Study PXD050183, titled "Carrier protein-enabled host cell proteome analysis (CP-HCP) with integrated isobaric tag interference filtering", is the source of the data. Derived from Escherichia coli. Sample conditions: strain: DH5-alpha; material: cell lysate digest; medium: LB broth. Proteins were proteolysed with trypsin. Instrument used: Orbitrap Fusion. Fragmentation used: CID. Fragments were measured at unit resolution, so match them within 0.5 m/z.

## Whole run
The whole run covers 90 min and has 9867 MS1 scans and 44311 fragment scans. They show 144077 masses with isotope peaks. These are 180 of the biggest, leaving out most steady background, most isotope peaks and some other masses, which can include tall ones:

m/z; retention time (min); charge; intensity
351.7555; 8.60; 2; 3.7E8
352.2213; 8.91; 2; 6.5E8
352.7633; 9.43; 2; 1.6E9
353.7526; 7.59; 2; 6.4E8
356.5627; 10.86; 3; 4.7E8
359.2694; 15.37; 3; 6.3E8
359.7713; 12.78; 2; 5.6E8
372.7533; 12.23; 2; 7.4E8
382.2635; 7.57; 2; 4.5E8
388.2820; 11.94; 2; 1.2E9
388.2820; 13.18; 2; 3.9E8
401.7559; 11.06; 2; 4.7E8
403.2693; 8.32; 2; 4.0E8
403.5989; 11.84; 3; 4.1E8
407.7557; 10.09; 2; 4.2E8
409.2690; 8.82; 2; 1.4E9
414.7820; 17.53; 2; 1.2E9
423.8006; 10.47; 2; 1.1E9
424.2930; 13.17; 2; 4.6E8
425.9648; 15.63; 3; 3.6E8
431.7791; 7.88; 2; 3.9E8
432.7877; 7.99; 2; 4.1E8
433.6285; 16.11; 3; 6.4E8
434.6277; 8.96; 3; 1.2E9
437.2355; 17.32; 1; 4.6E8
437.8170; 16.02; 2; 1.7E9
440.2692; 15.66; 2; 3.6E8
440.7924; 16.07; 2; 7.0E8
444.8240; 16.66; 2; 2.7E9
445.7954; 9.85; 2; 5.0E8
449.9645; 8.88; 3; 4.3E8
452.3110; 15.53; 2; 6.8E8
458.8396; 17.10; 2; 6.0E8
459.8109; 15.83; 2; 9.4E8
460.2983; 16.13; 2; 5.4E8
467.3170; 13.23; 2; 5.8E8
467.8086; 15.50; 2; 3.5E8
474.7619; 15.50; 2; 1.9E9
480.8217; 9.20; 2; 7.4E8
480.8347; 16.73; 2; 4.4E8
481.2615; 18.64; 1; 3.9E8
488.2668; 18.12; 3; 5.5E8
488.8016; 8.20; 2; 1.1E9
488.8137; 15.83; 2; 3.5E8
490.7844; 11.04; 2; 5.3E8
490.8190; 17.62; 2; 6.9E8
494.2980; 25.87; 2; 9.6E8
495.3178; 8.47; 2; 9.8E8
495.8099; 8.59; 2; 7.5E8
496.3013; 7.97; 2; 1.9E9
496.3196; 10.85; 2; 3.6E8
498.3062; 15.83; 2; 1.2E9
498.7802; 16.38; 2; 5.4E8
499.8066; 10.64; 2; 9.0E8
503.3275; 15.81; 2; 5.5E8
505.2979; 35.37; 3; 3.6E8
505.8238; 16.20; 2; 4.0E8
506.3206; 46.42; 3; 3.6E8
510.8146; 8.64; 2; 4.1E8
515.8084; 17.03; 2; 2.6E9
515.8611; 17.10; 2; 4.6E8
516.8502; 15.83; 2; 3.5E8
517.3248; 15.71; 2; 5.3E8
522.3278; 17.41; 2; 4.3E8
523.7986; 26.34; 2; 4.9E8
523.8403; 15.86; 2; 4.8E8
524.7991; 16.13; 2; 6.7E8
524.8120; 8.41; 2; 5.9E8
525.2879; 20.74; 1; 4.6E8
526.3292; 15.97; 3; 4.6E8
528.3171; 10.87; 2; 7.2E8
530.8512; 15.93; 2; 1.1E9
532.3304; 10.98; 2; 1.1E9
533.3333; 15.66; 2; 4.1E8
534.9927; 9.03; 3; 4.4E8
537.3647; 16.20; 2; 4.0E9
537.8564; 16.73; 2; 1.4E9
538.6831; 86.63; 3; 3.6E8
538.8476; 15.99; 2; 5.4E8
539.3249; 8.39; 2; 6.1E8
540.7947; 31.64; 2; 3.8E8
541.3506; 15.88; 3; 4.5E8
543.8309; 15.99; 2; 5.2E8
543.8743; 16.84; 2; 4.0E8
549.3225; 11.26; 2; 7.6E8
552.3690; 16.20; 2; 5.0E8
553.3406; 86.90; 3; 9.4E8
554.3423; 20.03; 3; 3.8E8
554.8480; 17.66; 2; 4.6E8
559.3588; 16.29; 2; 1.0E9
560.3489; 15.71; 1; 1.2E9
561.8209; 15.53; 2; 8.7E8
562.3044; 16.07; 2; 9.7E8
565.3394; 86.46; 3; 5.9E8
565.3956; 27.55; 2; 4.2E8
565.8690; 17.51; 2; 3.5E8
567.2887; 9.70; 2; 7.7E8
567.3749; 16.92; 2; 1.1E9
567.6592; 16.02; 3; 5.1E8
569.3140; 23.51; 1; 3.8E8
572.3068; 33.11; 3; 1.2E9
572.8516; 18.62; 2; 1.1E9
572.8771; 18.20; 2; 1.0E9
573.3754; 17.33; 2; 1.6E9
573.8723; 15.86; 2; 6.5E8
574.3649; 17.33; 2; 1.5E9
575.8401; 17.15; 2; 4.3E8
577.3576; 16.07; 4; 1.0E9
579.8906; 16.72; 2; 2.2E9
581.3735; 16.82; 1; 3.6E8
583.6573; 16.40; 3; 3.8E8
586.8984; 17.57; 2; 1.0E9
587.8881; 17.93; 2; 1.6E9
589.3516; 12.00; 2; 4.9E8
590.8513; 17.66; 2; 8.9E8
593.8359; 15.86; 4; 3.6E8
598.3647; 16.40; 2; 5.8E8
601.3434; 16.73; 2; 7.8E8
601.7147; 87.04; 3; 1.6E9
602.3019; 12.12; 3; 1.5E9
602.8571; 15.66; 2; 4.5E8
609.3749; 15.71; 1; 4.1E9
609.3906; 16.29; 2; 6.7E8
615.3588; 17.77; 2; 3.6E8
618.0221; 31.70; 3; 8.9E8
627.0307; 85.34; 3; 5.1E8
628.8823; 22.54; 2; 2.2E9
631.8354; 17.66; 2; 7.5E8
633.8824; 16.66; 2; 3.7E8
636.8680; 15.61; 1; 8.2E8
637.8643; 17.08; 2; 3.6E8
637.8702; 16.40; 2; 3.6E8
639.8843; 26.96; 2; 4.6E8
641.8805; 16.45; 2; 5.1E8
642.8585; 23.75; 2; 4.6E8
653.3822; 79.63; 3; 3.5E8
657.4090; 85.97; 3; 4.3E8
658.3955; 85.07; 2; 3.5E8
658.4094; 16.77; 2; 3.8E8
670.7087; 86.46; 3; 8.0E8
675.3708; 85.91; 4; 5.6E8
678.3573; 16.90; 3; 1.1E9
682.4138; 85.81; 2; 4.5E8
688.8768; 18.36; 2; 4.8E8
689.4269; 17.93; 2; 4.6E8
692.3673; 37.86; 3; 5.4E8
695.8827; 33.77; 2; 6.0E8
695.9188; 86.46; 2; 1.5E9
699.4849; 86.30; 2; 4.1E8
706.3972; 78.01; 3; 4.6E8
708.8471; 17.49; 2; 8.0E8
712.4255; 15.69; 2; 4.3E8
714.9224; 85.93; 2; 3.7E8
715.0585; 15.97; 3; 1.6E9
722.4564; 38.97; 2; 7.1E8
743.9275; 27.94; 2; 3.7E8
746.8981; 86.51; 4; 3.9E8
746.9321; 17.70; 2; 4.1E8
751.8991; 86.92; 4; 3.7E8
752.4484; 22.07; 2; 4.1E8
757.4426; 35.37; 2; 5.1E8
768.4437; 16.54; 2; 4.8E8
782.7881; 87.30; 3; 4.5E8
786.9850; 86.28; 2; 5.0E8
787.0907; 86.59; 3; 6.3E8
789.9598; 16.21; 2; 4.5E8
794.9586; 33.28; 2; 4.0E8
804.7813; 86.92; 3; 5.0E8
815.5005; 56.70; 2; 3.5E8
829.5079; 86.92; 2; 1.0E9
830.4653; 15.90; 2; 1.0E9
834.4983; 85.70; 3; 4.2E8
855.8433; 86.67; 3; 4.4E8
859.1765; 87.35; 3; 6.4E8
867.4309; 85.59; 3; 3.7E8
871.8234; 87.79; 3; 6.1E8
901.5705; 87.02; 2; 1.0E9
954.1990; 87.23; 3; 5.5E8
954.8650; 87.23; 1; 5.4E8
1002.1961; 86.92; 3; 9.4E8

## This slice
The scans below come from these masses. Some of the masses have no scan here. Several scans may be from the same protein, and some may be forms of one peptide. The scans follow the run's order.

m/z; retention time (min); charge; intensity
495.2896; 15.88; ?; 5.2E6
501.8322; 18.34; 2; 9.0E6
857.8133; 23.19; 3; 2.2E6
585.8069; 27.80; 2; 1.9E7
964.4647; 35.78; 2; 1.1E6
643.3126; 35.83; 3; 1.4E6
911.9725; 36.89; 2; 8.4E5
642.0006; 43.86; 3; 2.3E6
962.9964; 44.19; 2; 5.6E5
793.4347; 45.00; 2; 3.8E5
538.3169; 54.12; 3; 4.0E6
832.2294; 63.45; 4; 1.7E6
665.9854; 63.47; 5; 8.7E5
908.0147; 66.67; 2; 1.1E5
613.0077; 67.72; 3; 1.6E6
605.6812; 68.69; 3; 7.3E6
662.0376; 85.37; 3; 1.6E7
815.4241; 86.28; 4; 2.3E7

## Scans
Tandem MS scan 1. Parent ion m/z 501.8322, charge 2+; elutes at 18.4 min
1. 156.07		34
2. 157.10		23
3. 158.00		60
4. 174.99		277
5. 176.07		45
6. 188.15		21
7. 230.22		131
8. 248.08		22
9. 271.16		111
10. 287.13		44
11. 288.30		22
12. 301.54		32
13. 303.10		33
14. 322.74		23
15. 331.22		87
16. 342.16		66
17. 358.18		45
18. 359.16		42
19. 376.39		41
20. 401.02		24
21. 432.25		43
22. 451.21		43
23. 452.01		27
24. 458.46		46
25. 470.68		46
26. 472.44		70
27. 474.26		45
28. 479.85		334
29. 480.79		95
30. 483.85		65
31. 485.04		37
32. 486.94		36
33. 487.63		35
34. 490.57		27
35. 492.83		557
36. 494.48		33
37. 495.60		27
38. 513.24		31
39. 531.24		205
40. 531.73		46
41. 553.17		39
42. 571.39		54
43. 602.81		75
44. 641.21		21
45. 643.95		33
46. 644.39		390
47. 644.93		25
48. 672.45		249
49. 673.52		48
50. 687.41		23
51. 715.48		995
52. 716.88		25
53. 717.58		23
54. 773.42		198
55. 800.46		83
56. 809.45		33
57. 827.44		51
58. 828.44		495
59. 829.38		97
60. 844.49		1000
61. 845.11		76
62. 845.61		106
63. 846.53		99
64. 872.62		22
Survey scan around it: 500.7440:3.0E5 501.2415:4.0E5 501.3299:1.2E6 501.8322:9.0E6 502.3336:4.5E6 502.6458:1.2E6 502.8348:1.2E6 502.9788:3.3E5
Peptide call: (tmt)-TTVIALR - 99%
Protein: DNA-directed RNA polymerase subunit omega (rpoZ, P0A802)
Fragment matches: 174.99 y1; 271.16 y2-NH3; 331.22 b1; 432.25 b2; 492.83 precursor-H2O^2; 513.24 b3-H2O; 531.24 b3; 571.39 y5; 644.39 b4; 672.45 y6; 673.52 y6 M+1; 687.41 a5; 715.48 b5; 800.46 a6; 828.44 b6; 829.38 b6 M+1

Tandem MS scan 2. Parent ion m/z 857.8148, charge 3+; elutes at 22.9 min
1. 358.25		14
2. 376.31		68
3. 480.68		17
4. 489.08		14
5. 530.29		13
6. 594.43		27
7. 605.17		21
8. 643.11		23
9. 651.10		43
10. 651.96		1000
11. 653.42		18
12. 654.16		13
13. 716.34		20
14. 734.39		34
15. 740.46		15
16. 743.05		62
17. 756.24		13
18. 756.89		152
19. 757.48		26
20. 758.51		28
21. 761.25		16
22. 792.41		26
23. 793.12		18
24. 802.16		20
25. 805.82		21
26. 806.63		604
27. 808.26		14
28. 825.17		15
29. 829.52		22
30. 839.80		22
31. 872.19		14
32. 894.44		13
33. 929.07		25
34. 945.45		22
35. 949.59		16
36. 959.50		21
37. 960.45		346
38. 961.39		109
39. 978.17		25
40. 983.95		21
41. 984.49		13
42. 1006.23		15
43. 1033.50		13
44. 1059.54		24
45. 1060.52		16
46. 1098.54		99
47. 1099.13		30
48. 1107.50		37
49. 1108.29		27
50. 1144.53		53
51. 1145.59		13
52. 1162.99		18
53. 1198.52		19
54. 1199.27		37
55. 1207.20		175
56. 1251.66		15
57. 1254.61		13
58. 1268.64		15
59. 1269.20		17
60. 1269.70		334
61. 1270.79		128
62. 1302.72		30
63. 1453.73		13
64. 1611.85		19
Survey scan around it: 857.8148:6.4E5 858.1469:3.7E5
Peptide call: (tmt)-QMQVGGK(tmt)DPLVPEENDK(tmt) - 99%
Protein: DNA-directed RNA polymerase subunit omega (rpoZ, P0A802)
Fragment matches: 376.31 y1; 651.96 b8^2; 734.39 y4; 756.89 b10^2; 806.63 b11^2; 960.45 y6; 961.39 y6 M+1; 978.17 y14^2; 983.95 b14^2; 1059.54 y7; 1060.52 y7 M+1; 1098.54 b16^2; 1107.50 y16^2; 1269.70 y9; 1270.79 y9 M+1; 1302.72 b8

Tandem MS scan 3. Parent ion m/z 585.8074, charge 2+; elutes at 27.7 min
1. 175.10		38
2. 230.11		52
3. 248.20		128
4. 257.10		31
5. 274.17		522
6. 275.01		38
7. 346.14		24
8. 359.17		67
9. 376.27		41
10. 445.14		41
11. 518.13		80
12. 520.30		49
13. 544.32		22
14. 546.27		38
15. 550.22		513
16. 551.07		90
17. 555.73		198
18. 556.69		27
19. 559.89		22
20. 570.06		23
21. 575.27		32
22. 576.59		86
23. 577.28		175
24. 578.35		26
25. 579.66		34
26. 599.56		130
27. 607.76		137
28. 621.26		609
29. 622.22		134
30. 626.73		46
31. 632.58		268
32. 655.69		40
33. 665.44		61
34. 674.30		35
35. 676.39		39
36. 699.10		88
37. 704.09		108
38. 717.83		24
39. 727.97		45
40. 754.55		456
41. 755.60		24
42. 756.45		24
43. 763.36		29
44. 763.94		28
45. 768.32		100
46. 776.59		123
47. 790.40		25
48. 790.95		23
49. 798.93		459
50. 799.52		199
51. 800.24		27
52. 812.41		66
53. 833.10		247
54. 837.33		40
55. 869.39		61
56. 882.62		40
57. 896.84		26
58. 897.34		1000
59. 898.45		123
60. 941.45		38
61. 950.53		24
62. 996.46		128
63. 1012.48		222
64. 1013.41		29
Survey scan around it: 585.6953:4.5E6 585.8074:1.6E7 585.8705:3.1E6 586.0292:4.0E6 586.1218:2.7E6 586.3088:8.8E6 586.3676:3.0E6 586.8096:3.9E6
Peptide call: (tmt)-EFDFEVR - 98%
Protein: Serine--tRNA ligase (serS, P0A8L3)
Fragment matches: 175.10 y1; 257.10 y2-NH3; 274.17 y2; 359.17 b1; 550.22 y4; 551.07 y4 M+1; 576.59 precursor-H2O^2; 621.26 b3; 622.22 b3 M+1; 768.32 b4; 812.41 y6; 869.39 a5; 897.34 b5; 898.45 b5 M+1; 996.46 b6

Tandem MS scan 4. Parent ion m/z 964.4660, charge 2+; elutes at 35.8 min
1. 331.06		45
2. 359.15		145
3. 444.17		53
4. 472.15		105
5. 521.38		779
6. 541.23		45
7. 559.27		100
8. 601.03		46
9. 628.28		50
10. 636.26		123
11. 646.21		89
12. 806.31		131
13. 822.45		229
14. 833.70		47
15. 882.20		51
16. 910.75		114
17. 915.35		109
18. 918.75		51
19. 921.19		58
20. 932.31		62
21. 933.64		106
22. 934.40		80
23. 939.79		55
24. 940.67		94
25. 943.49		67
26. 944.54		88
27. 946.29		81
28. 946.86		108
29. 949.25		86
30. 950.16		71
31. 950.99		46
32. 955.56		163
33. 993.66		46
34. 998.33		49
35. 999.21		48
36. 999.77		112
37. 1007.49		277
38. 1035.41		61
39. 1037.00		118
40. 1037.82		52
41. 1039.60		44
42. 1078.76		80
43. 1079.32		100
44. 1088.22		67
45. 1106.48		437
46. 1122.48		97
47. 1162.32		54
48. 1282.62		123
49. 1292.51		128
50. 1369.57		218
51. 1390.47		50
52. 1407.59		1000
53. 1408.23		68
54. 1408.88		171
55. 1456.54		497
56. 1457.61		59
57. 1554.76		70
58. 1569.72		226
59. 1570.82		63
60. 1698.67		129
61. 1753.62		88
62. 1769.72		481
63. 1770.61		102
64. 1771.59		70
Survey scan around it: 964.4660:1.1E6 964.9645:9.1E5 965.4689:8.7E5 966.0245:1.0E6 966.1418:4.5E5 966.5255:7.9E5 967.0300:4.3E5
Peptide call: (tmt)-EISSC(cam)SNVWDFQAR - 99%
Protein: Serine--tRNA ligase (serS, P0A8L3)
Fragment matches: 331.06 a1; 359.15 b1; 444.17 a2; 472.15 b2; 521.38 y4; 541.23 b3-H2O; 559.27 b3; 628.28 b4-H2O; 636.26 y5; 646.21 b4; 806.31 b5; 822.45 y6; 955.56 precursor-H2O^2; 1007.49 b7; 1035.41 y8; 1106.48 b8; 1122.48 y9; 1282.62 y10; 1292.51 b9; 1369.57 y11; 1390.47 b10-NH3; 1407.59 b10; 1456.54 y12; 1457.61 y12 M+1; 1554.76 b11; 1569.72 y13; 1570.82 y13 M+1; 1753.62 b13

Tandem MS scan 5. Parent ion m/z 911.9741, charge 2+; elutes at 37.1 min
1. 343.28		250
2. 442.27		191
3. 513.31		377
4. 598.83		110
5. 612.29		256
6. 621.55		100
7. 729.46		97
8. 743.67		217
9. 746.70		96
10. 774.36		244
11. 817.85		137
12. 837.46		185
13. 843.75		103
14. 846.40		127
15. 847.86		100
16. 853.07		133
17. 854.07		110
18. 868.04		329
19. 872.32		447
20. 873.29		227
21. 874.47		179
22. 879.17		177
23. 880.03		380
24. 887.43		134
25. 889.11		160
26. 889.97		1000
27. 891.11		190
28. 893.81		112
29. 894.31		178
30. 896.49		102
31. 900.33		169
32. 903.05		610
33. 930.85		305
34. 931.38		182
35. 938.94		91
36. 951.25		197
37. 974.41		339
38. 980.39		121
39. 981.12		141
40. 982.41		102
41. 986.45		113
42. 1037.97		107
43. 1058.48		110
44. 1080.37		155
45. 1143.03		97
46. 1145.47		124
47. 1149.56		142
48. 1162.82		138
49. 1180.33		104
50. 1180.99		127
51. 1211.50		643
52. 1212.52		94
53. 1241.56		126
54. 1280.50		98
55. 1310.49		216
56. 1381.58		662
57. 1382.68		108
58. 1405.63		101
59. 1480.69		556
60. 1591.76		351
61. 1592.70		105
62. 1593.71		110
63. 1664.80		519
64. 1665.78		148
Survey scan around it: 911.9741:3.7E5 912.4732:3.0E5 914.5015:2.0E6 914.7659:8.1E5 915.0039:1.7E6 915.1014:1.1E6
Peptide call: (tmt)-LVAVMENYQQADGR - 99%
Protein: Serine--tRNA ligase (serS, P0A8L3)
Fragment matches: 343.28 b1; 442.27 b2; 513.31 b3; 612.29 b4; 743.67 b5; 837.46 y7; 872.32 b6; 873.29 b6 M+1; 903.05 precursor-H2O^2; 951.25 y8; 986.45 b7; 1080.37 y9; 1149.56 b8; 1211.50 y10; 1212.52 y10 M+1; 1310.49 y11; 1381.58 y12; 1382.68 y12 M+1; 1405.63 b10; 1480.69 y13; 1591.76 b12; 1592.70 b12 M+1

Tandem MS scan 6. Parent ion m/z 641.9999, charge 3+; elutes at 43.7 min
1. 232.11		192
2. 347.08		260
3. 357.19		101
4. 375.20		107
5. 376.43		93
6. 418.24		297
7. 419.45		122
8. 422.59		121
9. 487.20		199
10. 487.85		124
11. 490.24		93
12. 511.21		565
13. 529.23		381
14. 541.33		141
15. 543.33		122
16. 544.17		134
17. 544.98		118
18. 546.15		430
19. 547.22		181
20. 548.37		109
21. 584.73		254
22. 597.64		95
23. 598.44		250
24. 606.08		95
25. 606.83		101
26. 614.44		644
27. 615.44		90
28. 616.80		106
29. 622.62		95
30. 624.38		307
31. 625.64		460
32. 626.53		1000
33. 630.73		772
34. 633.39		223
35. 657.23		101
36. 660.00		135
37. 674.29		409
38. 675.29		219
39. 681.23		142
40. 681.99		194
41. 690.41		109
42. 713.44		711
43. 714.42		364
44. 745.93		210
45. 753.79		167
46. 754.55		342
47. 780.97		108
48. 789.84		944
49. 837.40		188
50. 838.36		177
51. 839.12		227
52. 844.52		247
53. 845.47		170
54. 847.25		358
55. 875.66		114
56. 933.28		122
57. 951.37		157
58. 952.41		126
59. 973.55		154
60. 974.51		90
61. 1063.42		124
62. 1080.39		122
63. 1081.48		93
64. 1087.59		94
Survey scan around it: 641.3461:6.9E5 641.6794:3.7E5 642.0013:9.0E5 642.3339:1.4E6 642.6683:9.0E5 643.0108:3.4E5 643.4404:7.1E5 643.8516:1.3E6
Against scan 5, the neutral mass is about 101.04 Da heavier. Recurring here: that scan's y7, y8 and y9. Moved by the same mass: that scan's b2 to 543.33 (b3 here), b3 to 614.44 (b4 here), b4 to 713.44 (b5 here), b5 to 844.52 (b6 here), b6 to 973.55 (b7 here).
Peptide call: (tmt)-TLVAVMENYQQADGR - 99%
Protein: Serine--tRNA ligase (serS, P0A8L3)
Fragment matches: 232.11 y2; 347.08 y3; 418.24 y4; 487.20 b7^2; 543.33 b3; 546.15 y5; 547.22 y5 M+1; 614.44 b4; 615.44 b4 M+1; 625.64 b9^2; 657.23 y6-NH3; 674.29 y6; 675.29 y6 M+1; 713.44 b5; 714.42 b5 M+1; 753.79 b11^2; 789.84 b12^2; 837.40 y7; 844.52 b6; 845.47 b6 M+1; 847.25 b13^2; 875.66 b14^2; 951.37 y8; 973.55 b7; 974.51 b7 M+1; 1080.39 y9; 1081.48 y9 M+1; 1087.59 b8

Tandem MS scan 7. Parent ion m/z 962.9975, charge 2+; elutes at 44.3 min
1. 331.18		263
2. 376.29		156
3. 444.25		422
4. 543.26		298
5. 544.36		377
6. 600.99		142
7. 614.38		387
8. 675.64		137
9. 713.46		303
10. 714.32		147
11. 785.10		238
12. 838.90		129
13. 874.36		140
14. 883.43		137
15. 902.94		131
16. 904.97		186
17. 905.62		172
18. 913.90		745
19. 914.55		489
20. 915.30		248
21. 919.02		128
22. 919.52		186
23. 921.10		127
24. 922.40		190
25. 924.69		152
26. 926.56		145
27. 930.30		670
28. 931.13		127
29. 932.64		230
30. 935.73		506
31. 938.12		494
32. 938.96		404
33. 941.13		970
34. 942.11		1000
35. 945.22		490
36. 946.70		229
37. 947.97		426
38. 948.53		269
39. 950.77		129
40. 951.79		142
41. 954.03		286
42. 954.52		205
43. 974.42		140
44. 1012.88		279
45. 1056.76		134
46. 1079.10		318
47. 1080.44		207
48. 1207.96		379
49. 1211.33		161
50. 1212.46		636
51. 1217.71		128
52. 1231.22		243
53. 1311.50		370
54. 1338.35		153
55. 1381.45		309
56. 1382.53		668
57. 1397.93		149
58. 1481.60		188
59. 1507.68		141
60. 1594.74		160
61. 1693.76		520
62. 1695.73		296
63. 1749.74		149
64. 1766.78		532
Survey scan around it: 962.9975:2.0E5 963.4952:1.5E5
Peptide call: (tmt)-TLVAVMENYQQ(deam)ADGR - 45%; alternatively (tmt)-TLVAVMENYQ(deam)QADGR - 20%; alternatively (tmt)-TLVAVMEN(deam)YQQADGR - 10%
Protein: Serine--tRNA ligase (serS, P0A8L3), if the peptide is right
Fragment matches under the best match: 331.18 b1; 444.25 b2; 543.26 b3; 614.38 b4; 713.46 b5; 714.32 b5 M+1; 954.03 precursor-H2O^2; 1212.46 y10; 1311.50 y11; 1382.53 y12; 1481.60 y13; 1507.68 b11; 1594.74 y14; 1693.76 b13

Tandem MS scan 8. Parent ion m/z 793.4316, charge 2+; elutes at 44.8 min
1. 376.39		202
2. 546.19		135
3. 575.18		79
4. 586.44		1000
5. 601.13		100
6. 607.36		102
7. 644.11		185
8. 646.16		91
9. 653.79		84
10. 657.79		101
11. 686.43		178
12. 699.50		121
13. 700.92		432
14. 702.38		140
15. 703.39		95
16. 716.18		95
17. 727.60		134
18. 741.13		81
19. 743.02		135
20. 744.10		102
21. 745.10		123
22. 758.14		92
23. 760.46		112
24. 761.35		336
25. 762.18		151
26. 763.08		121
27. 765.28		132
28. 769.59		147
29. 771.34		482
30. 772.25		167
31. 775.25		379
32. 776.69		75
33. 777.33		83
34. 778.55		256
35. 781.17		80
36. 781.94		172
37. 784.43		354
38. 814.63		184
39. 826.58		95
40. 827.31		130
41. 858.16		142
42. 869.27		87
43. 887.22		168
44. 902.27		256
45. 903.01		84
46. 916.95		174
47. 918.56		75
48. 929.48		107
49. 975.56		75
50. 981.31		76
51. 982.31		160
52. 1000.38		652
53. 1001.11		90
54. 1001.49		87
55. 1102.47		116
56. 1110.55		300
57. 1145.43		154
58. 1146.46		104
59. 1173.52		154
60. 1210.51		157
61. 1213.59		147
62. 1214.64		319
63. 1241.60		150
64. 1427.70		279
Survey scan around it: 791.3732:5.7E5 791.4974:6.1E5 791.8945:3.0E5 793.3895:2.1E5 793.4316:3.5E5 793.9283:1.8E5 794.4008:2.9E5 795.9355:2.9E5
Peptide call: GEIIDEDDLPIK(tmt) - 99%
Protein: Serine--tRNA ligase (serS, P0A8L3)
Fragment matches: 376.39 y1; 586.44 y3; 644.11 y9^2; 699.50 y4; 784.43 precursor-H2O^2; 814.63 y5; 869.27 b8-H2O; 887.22 b8; 929.48 y6; 982.31 b9-H2O; 1000.38 b9; 1173.52 y8; 1210.51 b11

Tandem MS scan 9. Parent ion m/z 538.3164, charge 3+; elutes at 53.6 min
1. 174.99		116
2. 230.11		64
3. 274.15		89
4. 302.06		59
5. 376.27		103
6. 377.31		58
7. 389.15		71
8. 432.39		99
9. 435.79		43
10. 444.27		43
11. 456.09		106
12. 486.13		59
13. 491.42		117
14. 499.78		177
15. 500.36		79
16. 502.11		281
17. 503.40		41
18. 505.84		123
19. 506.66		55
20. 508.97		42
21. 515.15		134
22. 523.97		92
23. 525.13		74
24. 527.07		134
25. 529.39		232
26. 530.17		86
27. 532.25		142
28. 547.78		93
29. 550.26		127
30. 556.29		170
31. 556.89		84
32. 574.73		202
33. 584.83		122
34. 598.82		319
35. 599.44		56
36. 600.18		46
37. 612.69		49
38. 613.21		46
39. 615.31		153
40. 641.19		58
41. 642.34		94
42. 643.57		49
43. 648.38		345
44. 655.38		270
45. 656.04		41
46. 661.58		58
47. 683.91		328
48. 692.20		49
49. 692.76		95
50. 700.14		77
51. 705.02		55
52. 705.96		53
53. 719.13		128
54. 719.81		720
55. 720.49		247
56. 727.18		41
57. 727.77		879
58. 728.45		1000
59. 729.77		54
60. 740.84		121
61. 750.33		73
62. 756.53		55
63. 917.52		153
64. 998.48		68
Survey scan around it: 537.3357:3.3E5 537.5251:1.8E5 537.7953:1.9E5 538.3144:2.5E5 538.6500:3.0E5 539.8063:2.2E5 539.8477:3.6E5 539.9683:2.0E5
Peptide call: (tmt)-EGLINNQILDVR - 90%
Protein: DNA-directed RNA polymerase subunit omega (rpoZ, P0A802)
Fragment matches: 174.99 y1; 274.15 y2; 389.15 y3; 435.79 b6^2; 486.13 y8^2; 499.78 b7^2; 502.11 y4; 529.39 b3; 532.25 precursor-H2O^3; 556.29 b8^2; 599.44 y10^2; 612.69 b9^2; 615.31 y5; 642.34 b4; 719.81 b11^2; 728.45 a5; 756.53 b5; 998.48 b7

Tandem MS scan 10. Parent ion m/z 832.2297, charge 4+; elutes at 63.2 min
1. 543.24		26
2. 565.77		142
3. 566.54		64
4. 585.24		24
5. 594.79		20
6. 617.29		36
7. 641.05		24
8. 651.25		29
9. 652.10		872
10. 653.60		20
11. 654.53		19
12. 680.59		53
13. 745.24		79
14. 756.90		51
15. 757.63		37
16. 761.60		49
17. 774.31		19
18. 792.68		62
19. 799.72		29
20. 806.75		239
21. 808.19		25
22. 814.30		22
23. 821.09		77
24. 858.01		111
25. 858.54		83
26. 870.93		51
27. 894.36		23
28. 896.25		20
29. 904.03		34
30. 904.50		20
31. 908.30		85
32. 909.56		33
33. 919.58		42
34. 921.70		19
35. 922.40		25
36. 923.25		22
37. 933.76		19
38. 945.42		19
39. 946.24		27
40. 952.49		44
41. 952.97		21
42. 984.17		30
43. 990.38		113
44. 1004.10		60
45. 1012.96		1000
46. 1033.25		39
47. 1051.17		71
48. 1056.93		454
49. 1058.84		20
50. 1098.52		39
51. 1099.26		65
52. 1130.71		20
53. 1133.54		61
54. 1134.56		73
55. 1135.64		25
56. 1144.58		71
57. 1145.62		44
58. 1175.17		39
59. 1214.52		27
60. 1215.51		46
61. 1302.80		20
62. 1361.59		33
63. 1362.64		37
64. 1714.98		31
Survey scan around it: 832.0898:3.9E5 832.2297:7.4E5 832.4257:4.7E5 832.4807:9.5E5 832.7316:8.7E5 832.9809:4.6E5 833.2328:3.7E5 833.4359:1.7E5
Relative to scan 2, this peptide measures about 754.47 Da heavier. The peaks in common include that scan's b8, b8^2, b10^2, b11^2 and b16^2. Moved by the same mass: that scan's y1 to 1130.71 (y8 here), y6 to 1714.98 (y13 here).
Peptide call: (tmt)-QMQVGGK(tmt)DPLVPEENDK(tmt)TTVIALR - 99%
Protein: DNA-directed RNA polymerase subunit omega (rpoZ, P0A802)
Fragment matches: 565.77 y8^2; 617.29 b3; 652.10 b8^2; 680.59 y10^2; 756.90 b10^2; 806.75 b11^2; 858.01 y13^2; 990.38 y23^3 or b21^3; 1012.96 y16^2; 1098.52 b16^2; 1130.71 y8; 1302.80 b8; 1714.98 y13

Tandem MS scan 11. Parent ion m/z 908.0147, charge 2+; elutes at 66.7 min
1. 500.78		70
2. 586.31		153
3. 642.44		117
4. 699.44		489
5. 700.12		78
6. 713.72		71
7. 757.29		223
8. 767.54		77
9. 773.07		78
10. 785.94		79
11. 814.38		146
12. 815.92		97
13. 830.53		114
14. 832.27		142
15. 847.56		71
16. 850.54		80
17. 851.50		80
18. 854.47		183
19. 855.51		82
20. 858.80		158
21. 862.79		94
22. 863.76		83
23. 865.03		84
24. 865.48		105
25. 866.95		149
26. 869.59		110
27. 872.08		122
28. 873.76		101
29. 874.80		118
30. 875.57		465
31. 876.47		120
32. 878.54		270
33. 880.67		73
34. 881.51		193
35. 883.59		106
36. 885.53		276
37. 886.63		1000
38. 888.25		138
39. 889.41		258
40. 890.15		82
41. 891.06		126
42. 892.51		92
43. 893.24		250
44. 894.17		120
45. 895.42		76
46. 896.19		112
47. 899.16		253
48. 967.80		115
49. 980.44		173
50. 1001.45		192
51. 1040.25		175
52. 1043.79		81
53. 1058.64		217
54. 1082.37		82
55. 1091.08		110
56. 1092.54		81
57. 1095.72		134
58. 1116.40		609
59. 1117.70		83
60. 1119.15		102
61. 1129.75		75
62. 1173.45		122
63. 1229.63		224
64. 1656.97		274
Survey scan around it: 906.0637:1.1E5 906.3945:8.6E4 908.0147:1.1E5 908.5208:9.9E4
Against scan 8, the neutral mass is about 229.17 Da heavier. Recurring here: that scan's y3, y4, y5 and y8. Shifted by that mass: that scan's b8 to 1116.40, b9 to 1229.63.
Peptide call: (tmt)-GEIIDEDDLPIK(tmt) - 99%
Protein: Serine--tRNA ligase (serS, P0A8L3)
Fragment matches: 586.31 y3; 642.44 b4; 699.44 y4; 757.29 b5; 814.38 y5; 886.63 b6; 899.16 precursor-H2O^2; 1001.45 b7; 1058.64 y7; 1116.40 b8; 1173.45 y8; 1229.63 b9

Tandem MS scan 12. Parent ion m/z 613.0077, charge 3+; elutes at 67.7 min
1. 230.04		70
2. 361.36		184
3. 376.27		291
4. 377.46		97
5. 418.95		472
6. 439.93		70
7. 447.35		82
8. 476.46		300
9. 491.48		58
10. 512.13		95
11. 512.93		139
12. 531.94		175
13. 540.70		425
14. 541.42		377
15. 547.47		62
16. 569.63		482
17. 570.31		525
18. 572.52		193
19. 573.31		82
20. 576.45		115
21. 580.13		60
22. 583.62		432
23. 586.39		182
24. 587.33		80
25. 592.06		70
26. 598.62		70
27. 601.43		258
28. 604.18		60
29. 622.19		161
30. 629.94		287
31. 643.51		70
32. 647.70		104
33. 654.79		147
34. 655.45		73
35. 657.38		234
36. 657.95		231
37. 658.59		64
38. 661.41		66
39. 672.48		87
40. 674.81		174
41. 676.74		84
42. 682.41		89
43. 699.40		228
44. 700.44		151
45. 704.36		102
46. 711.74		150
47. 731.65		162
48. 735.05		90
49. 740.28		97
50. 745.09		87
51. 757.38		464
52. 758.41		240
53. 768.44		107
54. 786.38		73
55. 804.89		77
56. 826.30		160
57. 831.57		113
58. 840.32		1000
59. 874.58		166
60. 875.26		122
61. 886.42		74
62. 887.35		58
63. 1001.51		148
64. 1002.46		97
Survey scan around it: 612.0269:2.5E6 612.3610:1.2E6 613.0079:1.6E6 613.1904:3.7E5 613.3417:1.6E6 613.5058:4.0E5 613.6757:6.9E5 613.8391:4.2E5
Against scan 11, the neutral mass is about 21.99 Da heavier. Shared peaks include that scan's b5, b6, b7, y3 and y4.
Peptide call: (tmt)-GEIIDEDDLPIK(tmt) with a sodium ion in place of a proton (+21.982 Da) (unlocalised) - 90%
Protein: Serine--tRNA ligase (serS, P0A8L3)
Fragment matches: 376.27 y1; 377.46 y1 M+1; 418.95 y5^2; 476.46 y6^2; 540.70 y7^2; 569.63 b8^2; 586.39 y3; 587.33 y3 M+1; 598.62 y8^2; 654.79 y9^2; 674.81 b10^2; 682.41 y4-NH3; 699.40 y4; 711.74 y10^2; 731.65 b11^2; 757.38 b5; 758.41 b5 M+1; 886.42 b6; 1001.51 b7; 1002.46 b7 M+1

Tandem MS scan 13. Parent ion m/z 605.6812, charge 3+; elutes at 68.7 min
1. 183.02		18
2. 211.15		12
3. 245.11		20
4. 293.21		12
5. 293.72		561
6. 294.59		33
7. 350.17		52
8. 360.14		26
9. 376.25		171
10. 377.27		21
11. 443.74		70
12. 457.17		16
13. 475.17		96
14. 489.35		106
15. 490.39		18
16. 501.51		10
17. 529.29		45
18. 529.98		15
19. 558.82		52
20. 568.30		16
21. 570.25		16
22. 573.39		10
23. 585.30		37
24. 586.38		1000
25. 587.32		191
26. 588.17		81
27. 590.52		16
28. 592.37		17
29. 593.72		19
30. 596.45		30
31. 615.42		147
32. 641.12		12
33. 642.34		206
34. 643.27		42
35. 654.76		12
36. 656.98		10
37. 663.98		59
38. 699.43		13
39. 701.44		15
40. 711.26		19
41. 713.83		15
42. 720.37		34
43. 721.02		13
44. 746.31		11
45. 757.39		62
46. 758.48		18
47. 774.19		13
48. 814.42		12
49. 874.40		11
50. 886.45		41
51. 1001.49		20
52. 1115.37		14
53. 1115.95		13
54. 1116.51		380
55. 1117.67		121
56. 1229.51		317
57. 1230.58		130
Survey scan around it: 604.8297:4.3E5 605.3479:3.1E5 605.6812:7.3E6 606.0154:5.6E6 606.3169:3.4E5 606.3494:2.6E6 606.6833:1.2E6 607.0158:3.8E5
Same neutral mass as scan 11, in a different charge state, but 2 min later. Recurring here: scan 11's b4, b5, b6, b7, b8, b9 and y3.
Peptide call: (tmt)-GEIIDEDDLPIK(tmt) - 99%
Protein: Serine--tRNA ligase (serS, P0A8L3)
Fragment matches: 245.11 y2^2; 293.72 y3^2; 350.17 y4^2; 376.25 y1; 377.27 y1 M+1; 443.74 b6^2; 489.35 y2; 490.39 y2 M+1; 529.29 b3; 558.82 b8^2; 586.38 y3; 615.42 b9^2; 642.34 b4; 643.27 b4 M+1; 663.98 b10^2; 720.37 b11^2; 757.39 b5; 758.48 b5 M+1; 886.45 b6; 1001.49 b7; 1116.51 b8; 1117.67 b8 M+1; 1229.51 b9; 1230.58 b9 M+1

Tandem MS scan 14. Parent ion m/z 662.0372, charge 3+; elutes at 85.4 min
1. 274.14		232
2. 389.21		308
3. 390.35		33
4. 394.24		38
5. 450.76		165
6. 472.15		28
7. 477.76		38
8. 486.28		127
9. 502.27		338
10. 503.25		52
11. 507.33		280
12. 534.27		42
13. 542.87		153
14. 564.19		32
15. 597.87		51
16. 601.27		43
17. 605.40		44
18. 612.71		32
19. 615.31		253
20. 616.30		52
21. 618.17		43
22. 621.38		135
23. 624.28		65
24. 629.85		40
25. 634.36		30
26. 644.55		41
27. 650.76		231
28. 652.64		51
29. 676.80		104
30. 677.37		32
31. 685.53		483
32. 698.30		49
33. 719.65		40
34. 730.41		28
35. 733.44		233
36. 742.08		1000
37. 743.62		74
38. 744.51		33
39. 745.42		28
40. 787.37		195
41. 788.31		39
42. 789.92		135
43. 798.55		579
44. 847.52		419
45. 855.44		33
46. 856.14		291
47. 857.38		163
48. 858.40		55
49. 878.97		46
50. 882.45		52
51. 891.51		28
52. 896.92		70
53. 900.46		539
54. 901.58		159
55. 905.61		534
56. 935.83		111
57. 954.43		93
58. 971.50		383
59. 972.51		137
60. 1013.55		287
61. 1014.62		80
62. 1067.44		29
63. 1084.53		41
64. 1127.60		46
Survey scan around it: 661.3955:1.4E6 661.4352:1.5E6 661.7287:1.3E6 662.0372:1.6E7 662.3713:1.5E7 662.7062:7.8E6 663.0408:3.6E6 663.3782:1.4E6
Compared with scan 9, the neutral mass is about 371.16 Da heavier. The peaks in common include that scan's y2, y3, y4, y5 and y8^2. Moved by the same mass, divided by the ion's charge: that scan's b3 to 900.46 (b6 here), b4 to 1013.55 (b7 here), b5 to 1127.60 (b8 here), b6^2 to 621.38 (b9^2 here), b7^2 to 685.53 (b10^2 here).
Peptide call: (tmt)-EIEEGLINNQILDVR - 99%
Protein: DNA-directed RNA polymerase subunit omega (rpoZ, P0A802)
Fragment matches: 274.14 y2; 389.21 y3; 390.35 y3 M+1; 450.76 b6^2; 472.15 b2; 486.28 y8^2; 502.27 y4; 503.25 y4 M+1; 507.33 b7^2; 542.87 y9^2; 601.27 b3; 615.31 y5; 616.30 y5 M+1; 621.38 b9^2; 676.80 b10-H2O^2 or b10-NH3^2; 685.53 b10^2; 730.41 b4; 742.08 b11^2; 787.37 b5; 788.31 b5 M+1; 789.92 b12-H2O^2 or b12-NH3^2; 798.55 b12^2; 856.14 b13^2; 882.45 b6-H2O; 900.46 b6; 901.58 b6 M+1; 905.61 b14^2; 954.43 y8-NH3; 971.50 y8; 972.51 y8 M+1; 1013.55 b7; 1014.62 b7 M+1; 1084.53 y9; 1127.60 b8

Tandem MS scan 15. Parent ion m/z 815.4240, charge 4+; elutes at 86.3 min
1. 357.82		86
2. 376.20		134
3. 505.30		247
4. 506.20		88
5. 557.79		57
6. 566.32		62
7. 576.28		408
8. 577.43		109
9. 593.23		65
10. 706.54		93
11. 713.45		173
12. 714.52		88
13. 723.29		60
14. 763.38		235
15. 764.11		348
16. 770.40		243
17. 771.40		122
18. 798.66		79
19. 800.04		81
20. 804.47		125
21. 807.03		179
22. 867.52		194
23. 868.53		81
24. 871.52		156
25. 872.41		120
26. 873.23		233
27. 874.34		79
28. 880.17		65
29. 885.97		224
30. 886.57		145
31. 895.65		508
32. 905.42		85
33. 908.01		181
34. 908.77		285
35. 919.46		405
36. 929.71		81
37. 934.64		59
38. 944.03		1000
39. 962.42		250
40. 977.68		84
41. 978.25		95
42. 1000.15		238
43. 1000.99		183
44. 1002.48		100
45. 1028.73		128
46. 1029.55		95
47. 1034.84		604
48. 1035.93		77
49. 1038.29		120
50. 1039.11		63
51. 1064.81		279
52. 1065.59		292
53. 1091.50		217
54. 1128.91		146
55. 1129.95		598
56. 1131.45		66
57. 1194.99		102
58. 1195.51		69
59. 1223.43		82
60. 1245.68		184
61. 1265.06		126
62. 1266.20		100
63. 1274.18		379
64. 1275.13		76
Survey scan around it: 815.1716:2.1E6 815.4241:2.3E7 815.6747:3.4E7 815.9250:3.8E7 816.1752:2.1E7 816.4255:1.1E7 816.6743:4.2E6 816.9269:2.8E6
Peptide call: (tmt)-VEMVQIVRPEDSMAALEEMTGHAEK(tmt) - 99%
Protein: Serine--tRNA ligase (serS, P0A8L3)
Fragment matches: 376.20 y1; 505.30 y2; 506.20 y2 M+1; 566.32 y8^2; 576.28 y3; 577.43 y3 M+1; 593.23 b8^2; 713.45 y4; 714.52 y4 M+1; 763.38 b11^2; 770.40 y5; 771.40 y5 M+1; 807.03 b12^2; 867.52 y14^2; 871.52 y6; 908.01 b14^2; 977.68 y24^3; 1000.15 b16^2; 1002.48 y7; 1038.29 y17^2; 1064.81 b17^2; 1128.91 b18^2; 1131.45 y8; 1194.99 b19^2

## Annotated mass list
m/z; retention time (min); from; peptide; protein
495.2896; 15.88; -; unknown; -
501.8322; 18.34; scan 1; (tmt)-TTVIALR; rpoZ
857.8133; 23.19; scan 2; (tmt)-QMQVGGK(tmt)DPLVPEENDK(tmt); rpoZ
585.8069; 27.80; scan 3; (tmt)-EFDFEVR; serS
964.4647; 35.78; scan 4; (tmt)-EISSC(cam)SNVWDFQAR; serS
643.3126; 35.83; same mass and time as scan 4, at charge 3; (tmt)-EISSC(cam)SNVWDFQAR; serS
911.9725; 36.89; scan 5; (tmt)-LVAVMENYQQADGR; serS
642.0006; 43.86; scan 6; (tmt)-TLVAVMENYQQADGR; serS
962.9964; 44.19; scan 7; (tmt)-TLVAVMENYQQ(deam)ADGR (only a guess); serS, if the peptide is right
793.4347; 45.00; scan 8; GEIIDEDDLPIK(tmt); serS
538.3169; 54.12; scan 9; (tmt)-EGLINNQILDVR; rpoZ
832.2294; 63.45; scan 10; (tmt)-QMQVGGK(tmt)DPLVPEENDK(tmt)TTVIALR; rpoZ
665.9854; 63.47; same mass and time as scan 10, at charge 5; (tmt)-QMQVGGK(tmt)DPLVPEENDK(tmt)TTVIALR; rpoZ
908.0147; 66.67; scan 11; (tmt)-GEIIDEDDLPIK(tmt); serS
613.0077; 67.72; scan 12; (tmt)-GEIIDEDDLPIK(tmt), carrying a sodium ion in place of a proton (+21.982 Da) at an undetermined site; serS
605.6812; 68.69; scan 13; (tmt)-GEIIDEDDLPIK(tmt); serS
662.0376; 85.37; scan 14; (tmt)-EIEEGLINNQILDVR; rpoZ
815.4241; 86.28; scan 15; (tmt)-VEMVQIVRPEDSMAALEEMTGHAEK(tmt); serS

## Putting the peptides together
- Scans 1, 2, 9, 10 and 14: 5 peptides of DNA-directed RNA polymerase subunit omega (rpoZ, P0A802). These scans cover residues 29-67 of its 91 residues.
- Scans 3, 4, 5, 6, 8, 11, 12, 13 and 15: 6 peptides of Serine--tRNA ligase (serS, P0A8L3). These scans cover residues 131-137, 248-259, 290-314, 355-368 and 398-412 of its 430 residues. Scan 7 may belong here too.